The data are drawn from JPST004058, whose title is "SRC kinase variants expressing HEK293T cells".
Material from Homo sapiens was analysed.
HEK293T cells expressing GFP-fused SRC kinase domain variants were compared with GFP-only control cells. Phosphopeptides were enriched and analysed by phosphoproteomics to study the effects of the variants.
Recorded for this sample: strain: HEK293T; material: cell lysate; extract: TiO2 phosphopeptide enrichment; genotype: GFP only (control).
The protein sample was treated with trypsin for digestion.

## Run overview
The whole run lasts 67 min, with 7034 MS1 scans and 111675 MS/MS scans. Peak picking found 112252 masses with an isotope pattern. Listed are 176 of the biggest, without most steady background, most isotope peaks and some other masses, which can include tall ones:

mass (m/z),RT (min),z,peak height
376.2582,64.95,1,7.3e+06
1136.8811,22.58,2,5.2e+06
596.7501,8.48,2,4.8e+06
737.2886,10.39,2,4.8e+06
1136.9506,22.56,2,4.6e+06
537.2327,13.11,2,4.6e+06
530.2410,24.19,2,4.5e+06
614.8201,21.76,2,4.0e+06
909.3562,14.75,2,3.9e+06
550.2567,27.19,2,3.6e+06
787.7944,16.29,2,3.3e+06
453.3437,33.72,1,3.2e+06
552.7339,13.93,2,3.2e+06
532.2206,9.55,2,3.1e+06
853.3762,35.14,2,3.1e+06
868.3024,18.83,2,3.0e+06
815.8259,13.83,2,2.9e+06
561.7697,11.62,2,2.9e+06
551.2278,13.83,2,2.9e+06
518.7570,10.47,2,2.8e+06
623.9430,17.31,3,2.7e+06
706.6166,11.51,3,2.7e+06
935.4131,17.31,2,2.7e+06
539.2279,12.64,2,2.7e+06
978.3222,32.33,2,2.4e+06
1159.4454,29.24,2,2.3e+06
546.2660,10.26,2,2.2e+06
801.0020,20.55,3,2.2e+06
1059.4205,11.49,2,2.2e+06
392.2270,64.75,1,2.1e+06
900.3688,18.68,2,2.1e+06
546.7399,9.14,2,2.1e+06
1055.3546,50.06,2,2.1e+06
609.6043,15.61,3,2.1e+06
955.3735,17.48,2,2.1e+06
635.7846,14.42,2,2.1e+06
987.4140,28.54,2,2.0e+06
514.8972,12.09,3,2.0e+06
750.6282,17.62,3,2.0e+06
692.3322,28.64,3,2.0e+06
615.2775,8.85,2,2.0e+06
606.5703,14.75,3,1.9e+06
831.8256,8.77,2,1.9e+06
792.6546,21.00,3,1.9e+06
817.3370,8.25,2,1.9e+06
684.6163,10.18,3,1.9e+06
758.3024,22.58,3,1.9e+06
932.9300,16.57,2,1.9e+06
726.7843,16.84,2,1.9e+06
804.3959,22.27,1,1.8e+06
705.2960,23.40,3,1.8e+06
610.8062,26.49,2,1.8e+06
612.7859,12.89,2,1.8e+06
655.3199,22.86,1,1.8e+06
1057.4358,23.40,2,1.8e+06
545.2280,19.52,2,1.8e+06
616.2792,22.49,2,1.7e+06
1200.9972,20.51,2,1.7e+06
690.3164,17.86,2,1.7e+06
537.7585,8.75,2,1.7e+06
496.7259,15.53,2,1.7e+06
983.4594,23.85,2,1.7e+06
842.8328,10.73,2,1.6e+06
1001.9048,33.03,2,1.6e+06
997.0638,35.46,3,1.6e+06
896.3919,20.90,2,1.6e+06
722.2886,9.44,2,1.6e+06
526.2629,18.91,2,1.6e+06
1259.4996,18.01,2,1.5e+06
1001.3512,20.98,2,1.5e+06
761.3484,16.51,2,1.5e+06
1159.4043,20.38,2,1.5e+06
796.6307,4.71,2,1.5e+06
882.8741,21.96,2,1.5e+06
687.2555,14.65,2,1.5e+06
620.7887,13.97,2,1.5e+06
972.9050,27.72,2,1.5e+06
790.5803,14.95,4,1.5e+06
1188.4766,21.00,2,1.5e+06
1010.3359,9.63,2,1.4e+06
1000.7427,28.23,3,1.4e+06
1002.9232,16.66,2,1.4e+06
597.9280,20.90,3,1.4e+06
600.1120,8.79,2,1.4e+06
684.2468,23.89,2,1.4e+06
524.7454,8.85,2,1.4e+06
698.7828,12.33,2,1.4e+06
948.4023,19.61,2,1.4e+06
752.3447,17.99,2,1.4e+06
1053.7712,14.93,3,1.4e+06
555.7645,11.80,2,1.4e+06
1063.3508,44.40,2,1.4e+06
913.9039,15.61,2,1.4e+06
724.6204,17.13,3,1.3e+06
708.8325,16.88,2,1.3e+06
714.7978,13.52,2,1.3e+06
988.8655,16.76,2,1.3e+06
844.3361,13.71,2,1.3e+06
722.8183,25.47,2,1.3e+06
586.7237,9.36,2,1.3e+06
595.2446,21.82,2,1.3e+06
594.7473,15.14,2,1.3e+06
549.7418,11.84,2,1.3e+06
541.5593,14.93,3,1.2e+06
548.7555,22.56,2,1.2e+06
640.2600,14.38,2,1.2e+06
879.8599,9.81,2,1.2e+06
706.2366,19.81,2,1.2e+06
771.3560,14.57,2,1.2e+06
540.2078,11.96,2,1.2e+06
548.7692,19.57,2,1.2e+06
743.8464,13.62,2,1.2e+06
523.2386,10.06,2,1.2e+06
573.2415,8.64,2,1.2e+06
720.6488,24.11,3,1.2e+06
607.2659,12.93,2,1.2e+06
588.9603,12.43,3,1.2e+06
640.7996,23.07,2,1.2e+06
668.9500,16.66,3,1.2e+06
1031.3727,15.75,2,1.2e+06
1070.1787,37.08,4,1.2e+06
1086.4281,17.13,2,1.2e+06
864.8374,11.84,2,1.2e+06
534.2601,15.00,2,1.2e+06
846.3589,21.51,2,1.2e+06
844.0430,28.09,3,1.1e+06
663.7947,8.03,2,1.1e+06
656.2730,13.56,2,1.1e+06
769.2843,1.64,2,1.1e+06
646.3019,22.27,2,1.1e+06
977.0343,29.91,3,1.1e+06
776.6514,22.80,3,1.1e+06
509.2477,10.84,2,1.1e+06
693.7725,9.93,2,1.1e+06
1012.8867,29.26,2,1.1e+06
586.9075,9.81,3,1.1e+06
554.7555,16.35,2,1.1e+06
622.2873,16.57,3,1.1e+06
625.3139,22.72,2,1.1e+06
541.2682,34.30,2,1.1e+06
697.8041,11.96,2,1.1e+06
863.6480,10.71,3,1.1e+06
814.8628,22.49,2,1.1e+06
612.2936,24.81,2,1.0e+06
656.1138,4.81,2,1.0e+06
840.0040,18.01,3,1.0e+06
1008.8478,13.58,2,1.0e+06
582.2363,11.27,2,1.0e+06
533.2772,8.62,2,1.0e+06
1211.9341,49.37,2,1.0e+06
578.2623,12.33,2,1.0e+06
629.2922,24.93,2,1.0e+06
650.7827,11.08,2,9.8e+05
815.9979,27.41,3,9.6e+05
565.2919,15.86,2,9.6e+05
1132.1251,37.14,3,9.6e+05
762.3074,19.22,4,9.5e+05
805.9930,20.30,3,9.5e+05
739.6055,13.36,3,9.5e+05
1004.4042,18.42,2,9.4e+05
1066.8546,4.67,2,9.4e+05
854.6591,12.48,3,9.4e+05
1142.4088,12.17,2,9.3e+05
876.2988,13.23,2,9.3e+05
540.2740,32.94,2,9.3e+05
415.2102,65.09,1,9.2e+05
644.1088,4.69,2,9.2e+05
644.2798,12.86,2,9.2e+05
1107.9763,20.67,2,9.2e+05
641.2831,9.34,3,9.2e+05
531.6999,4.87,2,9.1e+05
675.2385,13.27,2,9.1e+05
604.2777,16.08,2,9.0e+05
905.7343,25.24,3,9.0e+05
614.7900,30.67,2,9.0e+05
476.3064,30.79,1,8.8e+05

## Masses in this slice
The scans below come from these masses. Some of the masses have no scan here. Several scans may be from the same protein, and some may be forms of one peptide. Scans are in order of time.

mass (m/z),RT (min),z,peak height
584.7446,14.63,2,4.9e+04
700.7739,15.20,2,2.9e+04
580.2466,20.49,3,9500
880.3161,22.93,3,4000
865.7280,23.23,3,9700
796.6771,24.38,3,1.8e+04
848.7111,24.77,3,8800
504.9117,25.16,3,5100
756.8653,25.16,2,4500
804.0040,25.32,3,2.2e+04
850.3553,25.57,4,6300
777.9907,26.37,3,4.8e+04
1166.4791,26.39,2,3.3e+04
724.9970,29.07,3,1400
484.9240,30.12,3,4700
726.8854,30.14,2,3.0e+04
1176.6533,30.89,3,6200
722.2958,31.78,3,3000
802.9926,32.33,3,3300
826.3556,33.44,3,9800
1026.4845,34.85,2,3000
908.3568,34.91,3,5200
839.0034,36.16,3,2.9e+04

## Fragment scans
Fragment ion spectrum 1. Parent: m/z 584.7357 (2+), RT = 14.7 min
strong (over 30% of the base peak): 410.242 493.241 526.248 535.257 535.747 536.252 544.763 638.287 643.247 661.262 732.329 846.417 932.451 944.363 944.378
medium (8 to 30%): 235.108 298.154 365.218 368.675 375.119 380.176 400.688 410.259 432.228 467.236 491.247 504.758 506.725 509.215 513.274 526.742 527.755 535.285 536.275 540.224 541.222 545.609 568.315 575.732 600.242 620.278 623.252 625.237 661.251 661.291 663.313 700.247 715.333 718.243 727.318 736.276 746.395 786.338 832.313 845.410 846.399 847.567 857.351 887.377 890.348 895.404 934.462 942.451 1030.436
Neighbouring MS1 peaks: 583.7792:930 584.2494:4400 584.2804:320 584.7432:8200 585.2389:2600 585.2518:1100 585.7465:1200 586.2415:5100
Fragment assignments: y5 (623.252), y7 (857.351), y8 (944.378), y9(2+) (541.222), b6 (661.262), y4-98 (410.242), y8-98 (846.399), b6-18 (643.247), prec-98(2+) (535.747), prec-18(2+) (575.732), prec-98(2+) 13C (536.252)
Candidates:
  SHSFSDPS(+79.97)PK 0.98

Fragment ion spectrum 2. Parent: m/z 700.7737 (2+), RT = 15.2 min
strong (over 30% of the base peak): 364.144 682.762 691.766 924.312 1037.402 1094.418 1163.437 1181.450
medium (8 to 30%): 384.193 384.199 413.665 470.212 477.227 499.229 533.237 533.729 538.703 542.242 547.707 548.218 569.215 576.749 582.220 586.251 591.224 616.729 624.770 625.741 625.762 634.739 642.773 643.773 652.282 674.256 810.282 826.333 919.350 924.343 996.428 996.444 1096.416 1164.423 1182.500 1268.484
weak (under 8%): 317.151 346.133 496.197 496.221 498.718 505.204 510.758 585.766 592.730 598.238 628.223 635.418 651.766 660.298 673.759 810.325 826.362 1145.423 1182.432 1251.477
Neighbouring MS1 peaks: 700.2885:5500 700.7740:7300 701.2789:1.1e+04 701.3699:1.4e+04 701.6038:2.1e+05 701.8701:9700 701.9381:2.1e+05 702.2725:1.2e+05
Fragment assignments: y4 (364.144), y5 (477.227), y9 (919.350), b8 (924.312), b9 (1037.402), b10 (1094.418), b10(2+) (547.707), b11 (1181.450), b11(2+) (591.224), b12 (1268.484), b12(2+) (634.739), y4-18 (346.133), b4-98 (384.199), b8-98 (826.333), b8-98(2+) (413.665), b9-98(2+) (470.212), b10-98 (996.444), b10-98(2+) (498.718), b10-18(2+) (538.703), b11-18 (1163.437), b11-17 (1164.423), b11-98(2+) (542.242), b11-18(2+) (582.220), b12-17 (1251.477), b12-98(2+) (585.766), b12-18(2+) (625.741), prec-18(2+) (691.766)
Candidates:
  RSAS(+79.97)PDDDLGSSN 0.85
  RS(+79.97)ASPDDDLGSSN 0.15

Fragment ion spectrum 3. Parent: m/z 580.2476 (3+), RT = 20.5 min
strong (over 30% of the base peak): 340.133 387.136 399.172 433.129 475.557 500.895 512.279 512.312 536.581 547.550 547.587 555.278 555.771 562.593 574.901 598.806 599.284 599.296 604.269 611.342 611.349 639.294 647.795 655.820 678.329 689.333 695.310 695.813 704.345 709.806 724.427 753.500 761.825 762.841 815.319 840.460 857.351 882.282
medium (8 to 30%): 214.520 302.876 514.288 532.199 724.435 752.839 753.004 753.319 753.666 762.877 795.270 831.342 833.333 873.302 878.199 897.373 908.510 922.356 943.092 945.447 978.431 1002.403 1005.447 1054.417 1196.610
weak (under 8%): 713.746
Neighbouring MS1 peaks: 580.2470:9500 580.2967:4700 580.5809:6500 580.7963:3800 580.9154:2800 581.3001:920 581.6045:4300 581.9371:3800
Fragment assignments: y4 (512.279), y5 (611.349), y6 (724.435), y10(2+) (604.269), y11(2+) (647.795), y13(2+) (761.825), b5 (532.199), y10-98(2+) (555.278), y11-98(2+) (598.806), y12-98(2+) (655.820), y13-17(2+) (753.319), prec-98(3+) (547.587)
Candidates:
  SENNSS(+79.97)NSDIVHVEK 0.55
  SENNSSNS(+79.97)DIVHVEK 0.40

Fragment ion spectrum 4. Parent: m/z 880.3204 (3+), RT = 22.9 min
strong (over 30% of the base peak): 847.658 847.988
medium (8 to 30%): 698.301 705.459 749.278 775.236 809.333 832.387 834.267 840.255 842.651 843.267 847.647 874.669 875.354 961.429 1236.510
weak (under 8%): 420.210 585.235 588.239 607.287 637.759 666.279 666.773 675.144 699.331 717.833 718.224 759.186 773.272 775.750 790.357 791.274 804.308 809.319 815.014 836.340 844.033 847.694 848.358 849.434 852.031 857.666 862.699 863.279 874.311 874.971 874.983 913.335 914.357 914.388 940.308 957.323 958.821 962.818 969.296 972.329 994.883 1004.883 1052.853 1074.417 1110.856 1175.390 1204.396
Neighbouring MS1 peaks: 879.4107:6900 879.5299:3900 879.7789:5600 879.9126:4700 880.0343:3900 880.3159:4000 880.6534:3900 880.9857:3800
Fragment assignments: y4 (420.210), y6 (698.301), y13(2+) (775.236), b7 (832.387), b8 (961.429), b14(2+) (863.279), b17(2+) (1052.853), y7-18 (809.333), y11-98(2+) (585.235), b11-98(2+) (637.759), b12-98(2+) (666.279), prec-98(3+) (847.658), prec-18(3+) (874.311)
Candidates:
  KETWDTAEEDS(+79.97)GT(+79.97)DSEYDESGK 0.75
  KETWDTAEEDS(+79.97)GTDS(+79.97)EYDESGK 0.10

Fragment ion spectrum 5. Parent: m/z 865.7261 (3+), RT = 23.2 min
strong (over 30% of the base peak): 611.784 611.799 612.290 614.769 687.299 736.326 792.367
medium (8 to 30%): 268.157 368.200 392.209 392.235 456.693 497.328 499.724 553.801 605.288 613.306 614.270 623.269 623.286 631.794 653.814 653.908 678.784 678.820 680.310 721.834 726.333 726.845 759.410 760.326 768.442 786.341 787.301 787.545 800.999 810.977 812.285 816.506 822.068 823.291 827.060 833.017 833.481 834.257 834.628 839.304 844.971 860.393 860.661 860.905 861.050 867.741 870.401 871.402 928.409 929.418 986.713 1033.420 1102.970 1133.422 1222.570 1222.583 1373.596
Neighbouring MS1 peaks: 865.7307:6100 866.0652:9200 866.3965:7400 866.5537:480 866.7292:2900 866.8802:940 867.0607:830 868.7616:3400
Fragment assignments: y4 (392.209), y12 (1222.570), y12(2+) (611.784), y14(2+) (726.333), b7 (786.341), b9 (928.409), b12(2+) (623.269), b13 (1373.596), b13(2+) (687.299), b15(2+) (792.367), y17-18(2+) (860.905), b12-18(2+) (614.270), b13-17(2+) (678.784), b17-98(2+) (870.401), y12(2+) 13C (612.290), b9 13C (929.418)
Candidates:
  RDGEAQEAASETQPLSS(+79.97)PPTAASSK 0.60
  RDGEAQEAASETQPLS(+79.97)SPPTAASSK 0.20

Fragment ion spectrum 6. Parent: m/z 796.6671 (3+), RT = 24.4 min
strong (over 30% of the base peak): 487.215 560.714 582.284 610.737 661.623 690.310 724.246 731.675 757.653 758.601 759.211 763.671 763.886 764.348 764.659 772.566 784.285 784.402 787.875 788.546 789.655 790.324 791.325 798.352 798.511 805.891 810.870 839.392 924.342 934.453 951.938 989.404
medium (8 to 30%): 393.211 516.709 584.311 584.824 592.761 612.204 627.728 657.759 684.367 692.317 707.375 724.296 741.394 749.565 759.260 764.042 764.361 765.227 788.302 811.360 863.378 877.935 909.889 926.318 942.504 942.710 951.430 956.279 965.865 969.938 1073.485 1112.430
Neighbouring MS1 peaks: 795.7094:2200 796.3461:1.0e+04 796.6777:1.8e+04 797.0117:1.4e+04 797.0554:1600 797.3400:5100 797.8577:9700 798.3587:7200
Fragment assignments: y7 (741.394), y11(2+) (584.311), b7 (926.318), b11(2+) (724.246), b15(2+) (924.342), b10-98(2+) (610.737), b12-17(2+) (759.260), b16-18(2+) (965.865)
Candidates:
  AFC(+57.02)S(+79.97)HRSNT(+79.97)PESIAETPPAR 0.45
  AFC(+57.02)SHRS(+79.97)NT(+79.97)PESIAETPPAR 0.25
  AFC(+57.02)S(+79.97)HRS(+79.97)NTPESIAETPPAR 0.15

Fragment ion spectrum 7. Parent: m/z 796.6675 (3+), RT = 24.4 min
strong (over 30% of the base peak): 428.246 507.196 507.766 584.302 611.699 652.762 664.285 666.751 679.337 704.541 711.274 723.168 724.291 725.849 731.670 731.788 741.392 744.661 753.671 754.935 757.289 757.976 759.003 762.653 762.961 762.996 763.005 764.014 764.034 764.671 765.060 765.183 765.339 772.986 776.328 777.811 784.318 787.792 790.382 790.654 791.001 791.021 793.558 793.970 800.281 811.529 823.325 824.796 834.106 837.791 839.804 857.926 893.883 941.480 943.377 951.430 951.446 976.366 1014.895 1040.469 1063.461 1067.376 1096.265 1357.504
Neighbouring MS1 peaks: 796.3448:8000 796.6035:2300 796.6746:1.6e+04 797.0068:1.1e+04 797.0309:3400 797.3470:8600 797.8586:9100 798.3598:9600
Fragment assignments: y7 (741.392), y11(2+) (584.302), y19(3+) (772.986), b17-17(2+) (1014.895), prec-98(3+) (764.014), prec-18(3+) (790.654), prec-17(3+) (791.001)
Candidates:
  AFC(+57.02)S(+79.97)HRSNT(+79.97)PESIAETPPAR 0.20
  AFC(+57.02)SHRSNT(+79.97)PES(+79.97)IAETPPAR 0.15
  AFC(+57.02)SHRS(+79.97)NT(+79.97)PESIAETPPAR 0.10
  AFC(+57.02)S(+79.97)HRS(+79.97)NTPESIAETPPAR 0.10

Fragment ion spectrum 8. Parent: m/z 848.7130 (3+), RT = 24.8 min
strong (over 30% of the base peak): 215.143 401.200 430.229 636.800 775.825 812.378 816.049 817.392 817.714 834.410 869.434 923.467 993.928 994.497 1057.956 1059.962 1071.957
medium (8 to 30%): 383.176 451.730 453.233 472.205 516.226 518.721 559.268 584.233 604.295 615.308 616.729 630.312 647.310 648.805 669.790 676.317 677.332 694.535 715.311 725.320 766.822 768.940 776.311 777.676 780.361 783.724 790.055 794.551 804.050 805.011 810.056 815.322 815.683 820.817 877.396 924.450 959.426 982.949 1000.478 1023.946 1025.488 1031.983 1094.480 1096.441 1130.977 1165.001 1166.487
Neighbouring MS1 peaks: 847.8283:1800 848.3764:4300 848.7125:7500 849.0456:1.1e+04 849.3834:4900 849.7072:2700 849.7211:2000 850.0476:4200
Fragment assignments: y4 (430.229), y5 (559.268), y6 (630.312), y9 (869.434), y10(2+) (518.721), y14(2+) (669.790), y16(2+) (775.825), b10 (923.467), b11 (994.497), b14(2+) (647.310), b23(2+) (1057.956), y11-98 (1025.488), y16-18(2+) (766.822), b9-18 (834.410), b10-18(2+) (453.233), prec-98(3+) (816.049)
Candidates:
  GGAHLTESVAAPDSGASS(+79.97)PAAAEPGEK 0.80
  GGAHLTESVAAPDSGAS(+79.97)SPAAAEPGEK 0.10

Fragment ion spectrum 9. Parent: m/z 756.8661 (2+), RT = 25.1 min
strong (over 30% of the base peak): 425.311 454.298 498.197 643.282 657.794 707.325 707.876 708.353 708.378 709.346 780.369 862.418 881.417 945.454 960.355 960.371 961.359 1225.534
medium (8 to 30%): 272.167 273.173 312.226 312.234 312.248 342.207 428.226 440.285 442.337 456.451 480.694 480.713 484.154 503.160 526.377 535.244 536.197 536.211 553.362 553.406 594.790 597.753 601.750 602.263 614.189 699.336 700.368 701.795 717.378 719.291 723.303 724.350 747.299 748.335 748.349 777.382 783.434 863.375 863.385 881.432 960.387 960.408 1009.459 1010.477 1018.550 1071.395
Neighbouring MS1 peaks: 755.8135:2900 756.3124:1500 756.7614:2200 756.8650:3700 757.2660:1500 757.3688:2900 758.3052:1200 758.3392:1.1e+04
Fragment assignments: y2 (272.167), y8 (960.355), y11(2+) (657.794), y12(2+) (707.325), b3 (312.226), b4 (425.311), b5 (553.362), y9-17 (1071.395), y9-17(2+) (536.197), prec-98(2+) (707.876), prec-17(2+) (748.349), internal VIIQ (454.298), prec-98(2+) 13C (708.378)
Candidates:
  VVIIQPHDDGS(+79.97)PR 0.99

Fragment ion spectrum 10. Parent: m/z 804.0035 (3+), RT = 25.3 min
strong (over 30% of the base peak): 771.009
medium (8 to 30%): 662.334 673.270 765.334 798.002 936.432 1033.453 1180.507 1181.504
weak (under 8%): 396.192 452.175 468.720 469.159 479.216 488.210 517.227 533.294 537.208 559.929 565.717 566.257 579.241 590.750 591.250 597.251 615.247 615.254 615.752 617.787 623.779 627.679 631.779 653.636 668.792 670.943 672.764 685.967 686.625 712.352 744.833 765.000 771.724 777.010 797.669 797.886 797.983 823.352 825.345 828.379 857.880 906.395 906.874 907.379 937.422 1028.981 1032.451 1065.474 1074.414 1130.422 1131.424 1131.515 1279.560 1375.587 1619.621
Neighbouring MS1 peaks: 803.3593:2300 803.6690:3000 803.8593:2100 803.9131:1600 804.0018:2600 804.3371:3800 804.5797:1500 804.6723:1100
Fragment assignments: no ion series assigned
Candidates: unidentified

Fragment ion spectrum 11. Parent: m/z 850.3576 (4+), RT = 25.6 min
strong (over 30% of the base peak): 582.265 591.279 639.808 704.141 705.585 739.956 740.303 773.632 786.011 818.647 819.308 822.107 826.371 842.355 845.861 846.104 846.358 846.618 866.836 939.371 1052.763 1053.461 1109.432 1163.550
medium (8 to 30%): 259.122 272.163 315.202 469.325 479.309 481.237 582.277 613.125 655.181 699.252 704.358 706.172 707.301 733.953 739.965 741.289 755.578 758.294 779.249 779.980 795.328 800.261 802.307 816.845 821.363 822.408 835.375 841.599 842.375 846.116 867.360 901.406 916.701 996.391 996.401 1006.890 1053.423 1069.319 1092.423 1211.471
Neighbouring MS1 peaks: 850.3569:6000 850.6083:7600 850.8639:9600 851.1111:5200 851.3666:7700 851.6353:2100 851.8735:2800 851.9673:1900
Fragment assignments: y12(2+) (758.294), y15(2+) (939.371), y16(2+) (996.391), y18(2+) (1109.432), y18(3+) (739.965), y26(3+) (1052.763), b10(2+) (591.279), b11(2+) (639.808), y14-98(2+) (816.845), b8-18(2+) (481.237), b10-18 (1163.550), b10-18(2+) (582.265), b14-17(2+) (826.371), prec-18(4+) (845.861), prec-17(4+) (846.104), prec-18(4+) 13C (846.116), prec-17(4+) 13C (846.358)
Candidates:
  ELEQHIQTSDPENFQSEERSDS(+79.97)DVNNDR 0.50
  ELEQHIQTSDPENFQSEERS(+79.97)DSDVNNDR 0.25
  ELEQHIQTSDPENFQS(+79.97)EERSDSDVNNDR 0.15

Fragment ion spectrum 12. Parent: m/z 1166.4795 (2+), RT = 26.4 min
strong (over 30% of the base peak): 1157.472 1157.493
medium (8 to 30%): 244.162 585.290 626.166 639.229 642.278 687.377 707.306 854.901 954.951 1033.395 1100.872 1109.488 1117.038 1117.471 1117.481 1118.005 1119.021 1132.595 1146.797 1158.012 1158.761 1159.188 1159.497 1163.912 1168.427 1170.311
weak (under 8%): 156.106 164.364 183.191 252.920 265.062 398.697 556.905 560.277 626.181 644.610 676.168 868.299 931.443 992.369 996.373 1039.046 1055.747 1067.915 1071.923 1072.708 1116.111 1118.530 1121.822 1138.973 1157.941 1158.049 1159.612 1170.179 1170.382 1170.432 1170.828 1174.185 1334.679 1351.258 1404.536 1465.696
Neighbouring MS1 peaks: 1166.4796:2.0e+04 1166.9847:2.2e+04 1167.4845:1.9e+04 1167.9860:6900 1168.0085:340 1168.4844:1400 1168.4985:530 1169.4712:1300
Fragment assignments: y2 (244.162), b5 (626.166), b7 (868.299), b8 (996.373), b12 (1404.536), prec-98(2+) (1117.481), prec-18(2+) (1157.472)
Candidates:
  EES(+79.97)AEELQAAEHPDEVEDPK 0.90

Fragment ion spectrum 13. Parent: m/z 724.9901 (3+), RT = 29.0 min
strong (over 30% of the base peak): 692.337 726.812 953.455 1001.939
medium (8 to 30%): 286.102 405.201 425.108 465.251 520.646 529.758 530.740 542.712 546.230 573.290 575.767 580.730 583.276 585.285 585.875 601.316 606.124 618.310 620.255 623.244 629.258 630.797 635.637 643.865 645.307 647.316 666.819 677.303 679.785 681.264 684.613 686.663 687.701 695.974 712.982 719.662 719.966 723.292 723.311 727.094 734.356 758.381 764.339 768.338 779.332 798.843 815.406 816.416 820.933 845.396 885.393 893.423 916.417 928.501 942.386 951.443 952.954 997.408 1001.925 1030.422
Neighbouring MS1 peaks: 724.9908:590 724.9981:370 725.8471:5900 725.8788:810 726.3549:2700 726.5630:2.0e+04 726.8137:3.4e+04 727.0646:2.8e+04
Fragment assignments: y3 (405.201), y5 (647.316), y6 (734.356), y10(2+) (623.244), y11(2+) (679.785), y17(2+) (1001.939), b8 (815.406), b9 (928.501), y7-17 (845.396), y9-18(2+) (530.740), y11-98(2+) (630.797), y17-98(2+) (952.954), prec-98(3+) (692.337), b8 13C (816.416), y17-98(2+) 13C (953.455)
Candidates:
  AVTSGHYVLS(+79.97)ESQSELEEK 0.55
  AVTSGHYVLSES(+79.97)QSELEEK 0.35

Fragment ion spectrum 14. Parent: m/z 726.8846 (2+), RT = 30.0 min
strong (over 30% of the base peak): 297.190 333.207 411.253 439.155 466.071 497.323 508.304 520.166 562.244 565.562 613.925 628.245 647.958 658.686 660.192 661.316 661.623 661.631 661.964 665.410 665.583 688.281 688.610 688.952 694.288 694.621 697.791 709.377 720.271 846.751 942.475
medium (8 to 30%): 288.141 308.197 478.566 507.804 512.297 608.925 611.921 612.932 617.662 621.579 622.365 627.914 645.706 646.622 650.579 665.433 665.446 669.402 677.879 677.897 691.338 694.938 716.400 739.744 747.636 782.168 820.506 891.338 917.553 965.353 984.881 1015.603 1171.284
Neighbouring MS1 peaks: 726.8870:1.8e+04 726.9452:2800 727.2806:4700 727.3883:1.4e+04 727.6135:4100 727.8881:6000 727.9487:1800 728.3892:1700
Fragment assignments: y8 (820.506), y9 (917.553), y10(2+) (507.804), b3 (439.155), b8 (942.475), prec-98(2+) (677.897), y10(2+) 13C (508.304)
Candidates:
  KET(+79.97)PPPLVPPAAR 0.90

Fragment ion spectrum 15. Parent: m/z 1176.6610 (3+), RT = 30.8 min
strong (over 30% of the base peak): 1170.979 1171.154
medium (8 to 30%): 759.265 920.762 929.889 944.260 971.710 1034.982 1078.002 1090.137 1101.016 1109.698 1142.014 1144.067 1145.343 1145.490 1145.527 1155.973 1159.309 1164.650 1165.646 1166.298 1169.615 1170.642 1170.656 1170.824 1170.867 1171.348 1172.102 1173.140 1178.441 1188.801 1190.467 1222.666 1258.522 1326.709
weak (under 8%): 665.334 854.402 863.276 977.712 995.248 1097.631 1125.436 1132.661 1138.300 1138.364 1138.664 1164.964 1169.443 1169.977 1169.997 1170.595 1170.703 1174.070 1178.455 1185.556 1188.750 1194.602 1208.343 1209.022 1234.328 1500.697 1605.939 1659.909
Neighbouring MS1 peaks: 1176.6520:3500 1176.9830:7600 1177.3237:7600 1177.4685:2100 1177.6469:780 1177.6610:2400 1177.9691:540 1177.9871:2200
Fragment assignments: no ion series assigned
Candidates: unassigned

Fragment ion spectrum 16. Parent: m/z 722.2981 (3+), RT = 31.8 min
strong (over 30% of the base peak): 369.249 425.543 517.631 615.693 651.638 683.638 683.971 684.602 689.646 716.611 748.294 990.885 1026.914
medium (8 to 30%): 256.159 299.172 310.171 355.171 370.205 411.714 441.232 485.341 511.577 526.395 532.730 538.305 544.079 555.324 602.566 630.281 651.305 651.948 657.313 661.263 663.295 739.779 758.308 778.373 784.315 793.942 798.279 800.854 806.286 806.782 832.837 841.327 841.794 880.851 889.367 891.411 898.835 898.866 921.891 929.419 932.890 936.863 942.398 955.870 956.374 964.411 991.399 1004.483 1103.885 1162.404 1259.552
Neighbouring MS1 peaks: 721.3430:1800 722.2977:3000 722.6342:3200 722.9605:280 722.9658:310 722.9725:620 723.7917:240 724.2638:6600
Fragment assignments: y6 (784.315), y13(2+) (806.286), y14(2+) (841.794), y15(2+) (898.835), y17(2+) (990.885), y18(3+) (684.602), b4 (369.249), y11-98 (1259.552), y11-98(2+) (630.281), b9-18 (891.411), b10-18 (1004.483), prec-98(3+) (689.646), prec-17(3+) (716.611), internal ALN (299.172), y13(2+) 13C (806.782)
Candidates:
  IAALNAS(+79.97)STIEDDHEGS(+79.97)FK 0.50
  IAALNASS(+79.97)TIEDDHEGS(+79.97)FK 0.30
  IAALNAS(+79.97)ST(+79.97)IEDDHEGSFK 0.05

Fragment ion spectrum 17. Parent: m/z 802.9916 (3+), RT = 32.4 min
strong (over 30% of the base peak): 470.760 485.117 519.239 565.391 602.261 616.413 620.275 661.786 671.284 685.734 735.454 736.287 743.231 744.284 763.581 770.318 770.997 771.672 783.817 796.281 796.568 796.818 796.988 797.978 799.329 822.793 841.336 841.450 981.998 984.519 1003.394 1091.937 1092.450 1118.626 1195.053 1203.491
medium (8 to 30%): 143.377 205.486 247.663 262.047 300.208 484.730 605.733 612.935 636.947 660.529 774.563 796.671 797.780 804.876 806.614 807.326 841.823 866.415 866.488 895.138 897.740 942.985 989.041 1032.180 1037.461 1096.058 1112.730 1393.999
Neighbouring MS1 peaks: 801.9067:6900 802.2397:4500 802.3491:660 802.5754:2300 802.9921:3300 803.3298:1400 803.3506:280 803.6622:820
Fragment assignments: y7 (841.336), y9 (1037.461), y9(2+) (519.239), y18(2+) (1091.937), b8 (1003.394), b10 (1203.491), b10(2+) (602.261), b13(2+) (783.817), prec-18(3+) (796.988)
Candidates:
  SHDFYSHELSS(+79.97)PVDS(+79.97)PSSLR 0.50
  SHDFYSHELSS(+79.97)PVDSPS(+79.97)SLR 0.10
  SHDFYSHELSS(+79.97)PVDSPSS(+79.97)LR 0.10
  SHDFYSHELS(+79.97)SPVDS(+79.97)PSSLR 0.05

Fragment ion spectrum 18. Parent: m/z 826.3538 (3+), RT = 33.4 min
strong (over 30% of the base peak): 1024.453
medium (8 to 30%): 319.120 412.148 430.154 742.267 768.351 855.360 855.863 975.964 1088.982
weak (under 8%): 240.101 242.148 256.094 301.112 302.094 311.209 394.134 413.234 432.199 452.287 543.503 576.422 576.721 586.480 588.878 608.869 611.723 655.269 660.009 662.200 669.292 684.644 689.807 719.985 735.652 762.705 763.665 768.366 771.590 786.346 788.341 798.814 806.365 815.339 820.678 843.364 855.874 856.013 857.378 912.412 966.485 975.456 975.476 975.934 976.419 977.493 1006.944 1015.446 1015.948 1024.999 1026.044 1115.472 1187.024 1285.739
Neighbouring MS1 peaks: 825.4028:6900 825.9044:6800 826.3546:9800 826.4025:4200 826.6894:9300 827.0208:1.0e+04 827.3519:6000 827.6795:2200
Fragment assignments: y7 (857.378), y10(2+) (576.721), y13(2+) (742.267), y14(2+) (798.814), y15(2+) (855.360), y17(2+) (975.934), y18(2+) (1024.453), b3 (302.094), b4 (430.154), b6 (655.269), b7 (768.351), y11-17(2+) (611.723), y15-98(2+) (806.365), y18-98(2+) (975.456), y18-18(2+) (1015.446), y18-17(2+) (1015.948), b4-18 (412.148), b9-17 (977.493), prec-17(3+) (820.678), internal QI (242.148), internal PQIL (452.287), y15(2+) 13C (855.863), y18-98(2+) 13C (975.964)
Candidates:
  DGEQPQILLEDSS(+79.97)AGEDSVHDR 0.60
  DGEQPQILLEDSSAGEDS(+79.97)VHDR 0.20
  DGEQPQILLEDS(+79.97)SAGEDSVHDR 0.10

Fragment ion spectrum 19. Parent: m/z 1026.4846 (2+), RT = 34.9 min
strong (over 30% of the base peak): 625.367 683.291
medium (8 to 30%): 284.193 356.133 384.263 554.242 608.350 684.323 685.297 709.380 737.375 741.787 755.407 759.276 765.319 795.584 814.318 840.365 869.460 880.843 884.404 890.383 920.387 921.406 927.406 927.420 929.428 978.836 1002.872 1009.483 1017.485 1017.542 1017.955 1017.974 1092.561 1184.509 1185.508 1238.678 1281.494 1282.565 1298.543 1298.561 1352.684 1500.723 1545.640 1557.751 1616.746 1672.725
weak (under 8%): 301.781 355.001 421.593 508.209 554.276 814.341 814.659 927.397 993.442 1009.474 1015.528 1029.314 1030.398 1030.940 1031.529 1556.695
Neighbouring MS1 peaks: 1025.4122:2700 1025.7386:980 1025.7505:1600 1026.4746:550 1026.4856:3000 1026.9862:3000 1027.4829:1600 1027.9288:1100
Fragment assignments: y4 (554.242), y5 (683.291), y6 (814.318), y7 (927.406), y9 (1184.509), y10 (1298.561), b3 (284.193), b6 (625.367), b6-17 (608.350), b7-17 (737.375), prec-18(2+) (1017.485), prec-17(2+) (1017.974), y9 13C (1185.508)
Candidates:
  VLAVNQENEQLMEDYEK 0.99

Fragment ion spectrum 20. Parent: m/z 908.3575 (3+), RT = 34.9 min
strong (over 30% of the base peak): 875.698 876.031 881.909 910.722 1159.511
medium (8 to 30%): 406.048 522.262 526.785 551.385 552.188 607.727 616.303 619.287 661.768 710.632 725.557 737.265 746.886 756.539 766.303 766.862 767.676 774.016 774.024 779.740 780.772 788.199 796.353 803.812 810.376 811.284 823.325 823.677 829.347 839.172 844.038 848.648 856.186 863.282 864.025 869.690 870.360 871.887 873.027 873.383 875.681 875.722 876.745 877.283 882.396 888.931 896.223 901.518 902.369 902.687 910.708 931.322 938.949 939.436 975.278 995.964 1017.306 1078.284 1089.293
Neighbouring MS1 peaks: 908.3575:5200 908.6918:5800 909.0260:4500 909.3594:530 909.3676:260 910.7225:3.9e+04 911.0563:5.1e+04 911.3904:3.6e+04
Fragment assignments: y11(2+) (616.303), y16(2+) (881.909), y18(2+) (995.964), y21(2+) (1159.511), b3 (406.048), b8-98 (863.282), prec-98(3+) (875.698), prec-17(3+) (902.687), prec-98(3+) 13C (876.031)
Candidates:
  S(+79.97)AS(+79.97)PDDDLGSSNWEAADLGNEERK 0.60

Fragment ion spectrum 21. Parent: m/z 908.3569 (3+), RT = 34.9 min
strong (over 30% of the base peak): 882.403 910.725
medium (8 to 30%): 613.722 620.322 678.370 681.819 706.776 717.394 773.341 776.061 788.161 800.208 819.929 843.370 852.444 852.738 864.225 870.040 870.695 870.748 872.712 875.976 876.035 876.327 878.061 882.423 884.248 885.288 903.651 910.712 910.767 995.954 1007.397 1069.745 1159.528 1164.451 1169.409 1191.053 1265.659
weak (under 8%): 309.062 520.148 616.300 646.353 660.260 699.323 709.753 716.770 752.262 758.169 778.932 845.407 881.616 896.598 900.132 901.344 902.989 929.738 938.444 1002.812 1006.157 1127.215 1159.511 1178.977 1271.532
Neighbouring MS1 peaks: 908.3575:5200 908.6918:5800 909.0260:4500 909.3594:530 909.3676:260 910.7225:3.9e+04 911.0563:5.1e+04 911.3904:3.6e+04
Fragment assignments: y11(2+) (616.300), y17(2+) (938.444), y18(2+) (995.954), y21(2+) (1159.511), y21(3+) (773.341), b5-98 (520.148)
Candidates:
  S(+79.97)AS(+79.97)PDDDLGSSNWEAADLGNEERK 0.60

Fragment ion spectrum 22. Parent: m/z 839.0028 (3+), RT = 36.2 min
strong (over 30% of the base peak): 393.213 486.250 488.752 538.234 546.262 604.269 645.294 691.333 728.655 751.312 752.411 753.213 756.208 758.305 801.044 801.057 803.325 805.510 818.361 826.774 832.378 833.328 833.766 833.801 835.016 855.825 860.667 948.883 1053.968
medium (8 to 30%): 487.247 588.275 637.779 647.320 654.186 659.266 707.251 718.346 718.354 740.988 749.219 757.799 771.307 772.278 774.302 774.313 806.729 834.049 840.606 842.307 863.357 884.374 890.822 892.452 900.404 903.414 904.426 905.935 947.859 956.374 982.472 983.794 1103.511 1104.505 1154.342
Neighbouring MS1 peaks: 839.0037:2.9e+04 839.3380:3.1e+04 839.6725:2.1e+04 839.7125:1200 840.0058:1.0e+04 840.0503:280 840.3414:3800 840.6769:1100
Fragment assignments: y5 (604.269), y7 (832.378), y8 (903.414), y10 (1103.511), y11(2+) (645.294), prec-17(3+) (833.328), y10 13C (1104.505)
Candidates:
  SAS(+79.97)PDDDLGSSNWEAADLGNEER 0.35
  S(+79.97)ASPDDDLGSSNWEAADLGNEER 0.10
  SASPDDDLGS(+79.97)SNWEAADLGNEER 0.05

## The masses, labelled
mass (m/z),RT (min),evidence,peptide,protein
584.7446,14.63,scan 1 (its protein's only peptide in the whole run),SHSFSDPS(+79.97)PK,MAP4K4 (or a close relative) (rests on one peptide)
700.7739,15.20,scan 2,RSAS(+79.97)PDDDLGSSN (site uncertain),SMAP
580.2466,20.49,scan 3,SENNSS(+79.97)NSDIVHVEK (site uncertain),BCL2L13
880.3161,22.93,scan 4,KETWDTAEEDS(+79.97)GT(+79.97)DSEYDESGK (site uncertain),USP47
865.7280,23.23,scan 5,RDGEAQEAASETQPLSS(+79.97)PPTAASSK (uncertain),"CABIN1, if the peptide is right"
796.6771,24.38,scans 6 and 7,AFC(+57.02)S(+79.97)HRSNT(+79.97)PESIAETPPAR (site uncertain),IRS2
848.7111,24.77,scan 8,GGAHLTESVAAPDSGASS(+79.97)PAAAEPGEK (site uncertain),MAP3K1
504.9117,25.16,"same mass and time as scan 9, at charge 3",VVIIQPHDDGS(+79.97)PR,SIPA1L2
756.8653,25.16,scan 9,VVIIQPHDDGS(+79.97)PR,SIPA1L2
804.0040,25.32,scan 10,unlabelled,-
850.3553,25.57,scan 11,ELEQHIQTSDPENFQSEERSDS(+79.97)DVNNDR (site uncertain),USP47
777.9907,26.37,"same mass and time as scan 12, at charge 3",EES(+79.97)AEELQAAEHPDEVEDPK,SMAP
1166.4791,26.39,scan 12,EES(+79.97)AEELQAAEHPDEVEDPK,SMAP
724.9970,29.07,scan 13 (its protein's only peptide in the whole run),AVTSGHYVLS(+79.97)ESQSELEEK (site uncertain),PRDM10 (rests on one peptide)
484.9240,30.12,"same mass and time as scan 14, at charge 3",KET(+79.97)PPPLVPPAAR,WDR77
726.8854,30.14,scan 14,KET(+79.97)PPPLVPPAAR,WDR77
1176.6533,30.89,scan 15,unlabelled,-
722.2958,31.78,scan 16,IAALNAS(+79.97)STIEDDHEGS(+79.97)FK (site uncertain),CABIN1
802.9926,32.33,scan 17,SHDFYSHELSS(+79.97)PVDS(+79.97)PSSLR (uncertain),"MAP3K1, if the peptide is right"
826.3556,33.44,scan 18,DGEQPQILLEDSS(+79.97)AGEDSVHDR (site uncertain),USP47
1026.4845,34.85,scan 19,VLAVNQENEQLMEDYEK,ACTN1
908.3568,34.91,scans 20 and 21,S(+79.97)AS(+79.97)PDDDLGSSNWEAADLGNEERK (uncertain),"SMAP, if the peptide is right"
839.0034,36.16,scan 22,SAS(+79.97)PDDDLGSSNWEAADLGNEER (only a guess),"SMAP, if the peptide is right"

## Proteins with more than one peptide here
- Scans 2 and 12: 2 peptides of Small acidic protein (SMAP, O00193). These scans cover residues 14-26 and 145-164 of its 183 residues. Scans 20, 21 and 22 may belong here too.
- Scans 4, 11 and 18: 3 peptides of Ubiquitin carboxyl-terminal hydrolase 47 (USP47, Q96K76). These scans cover residues 131-152, 925-952 and 1003-1024 of its 1375 residues.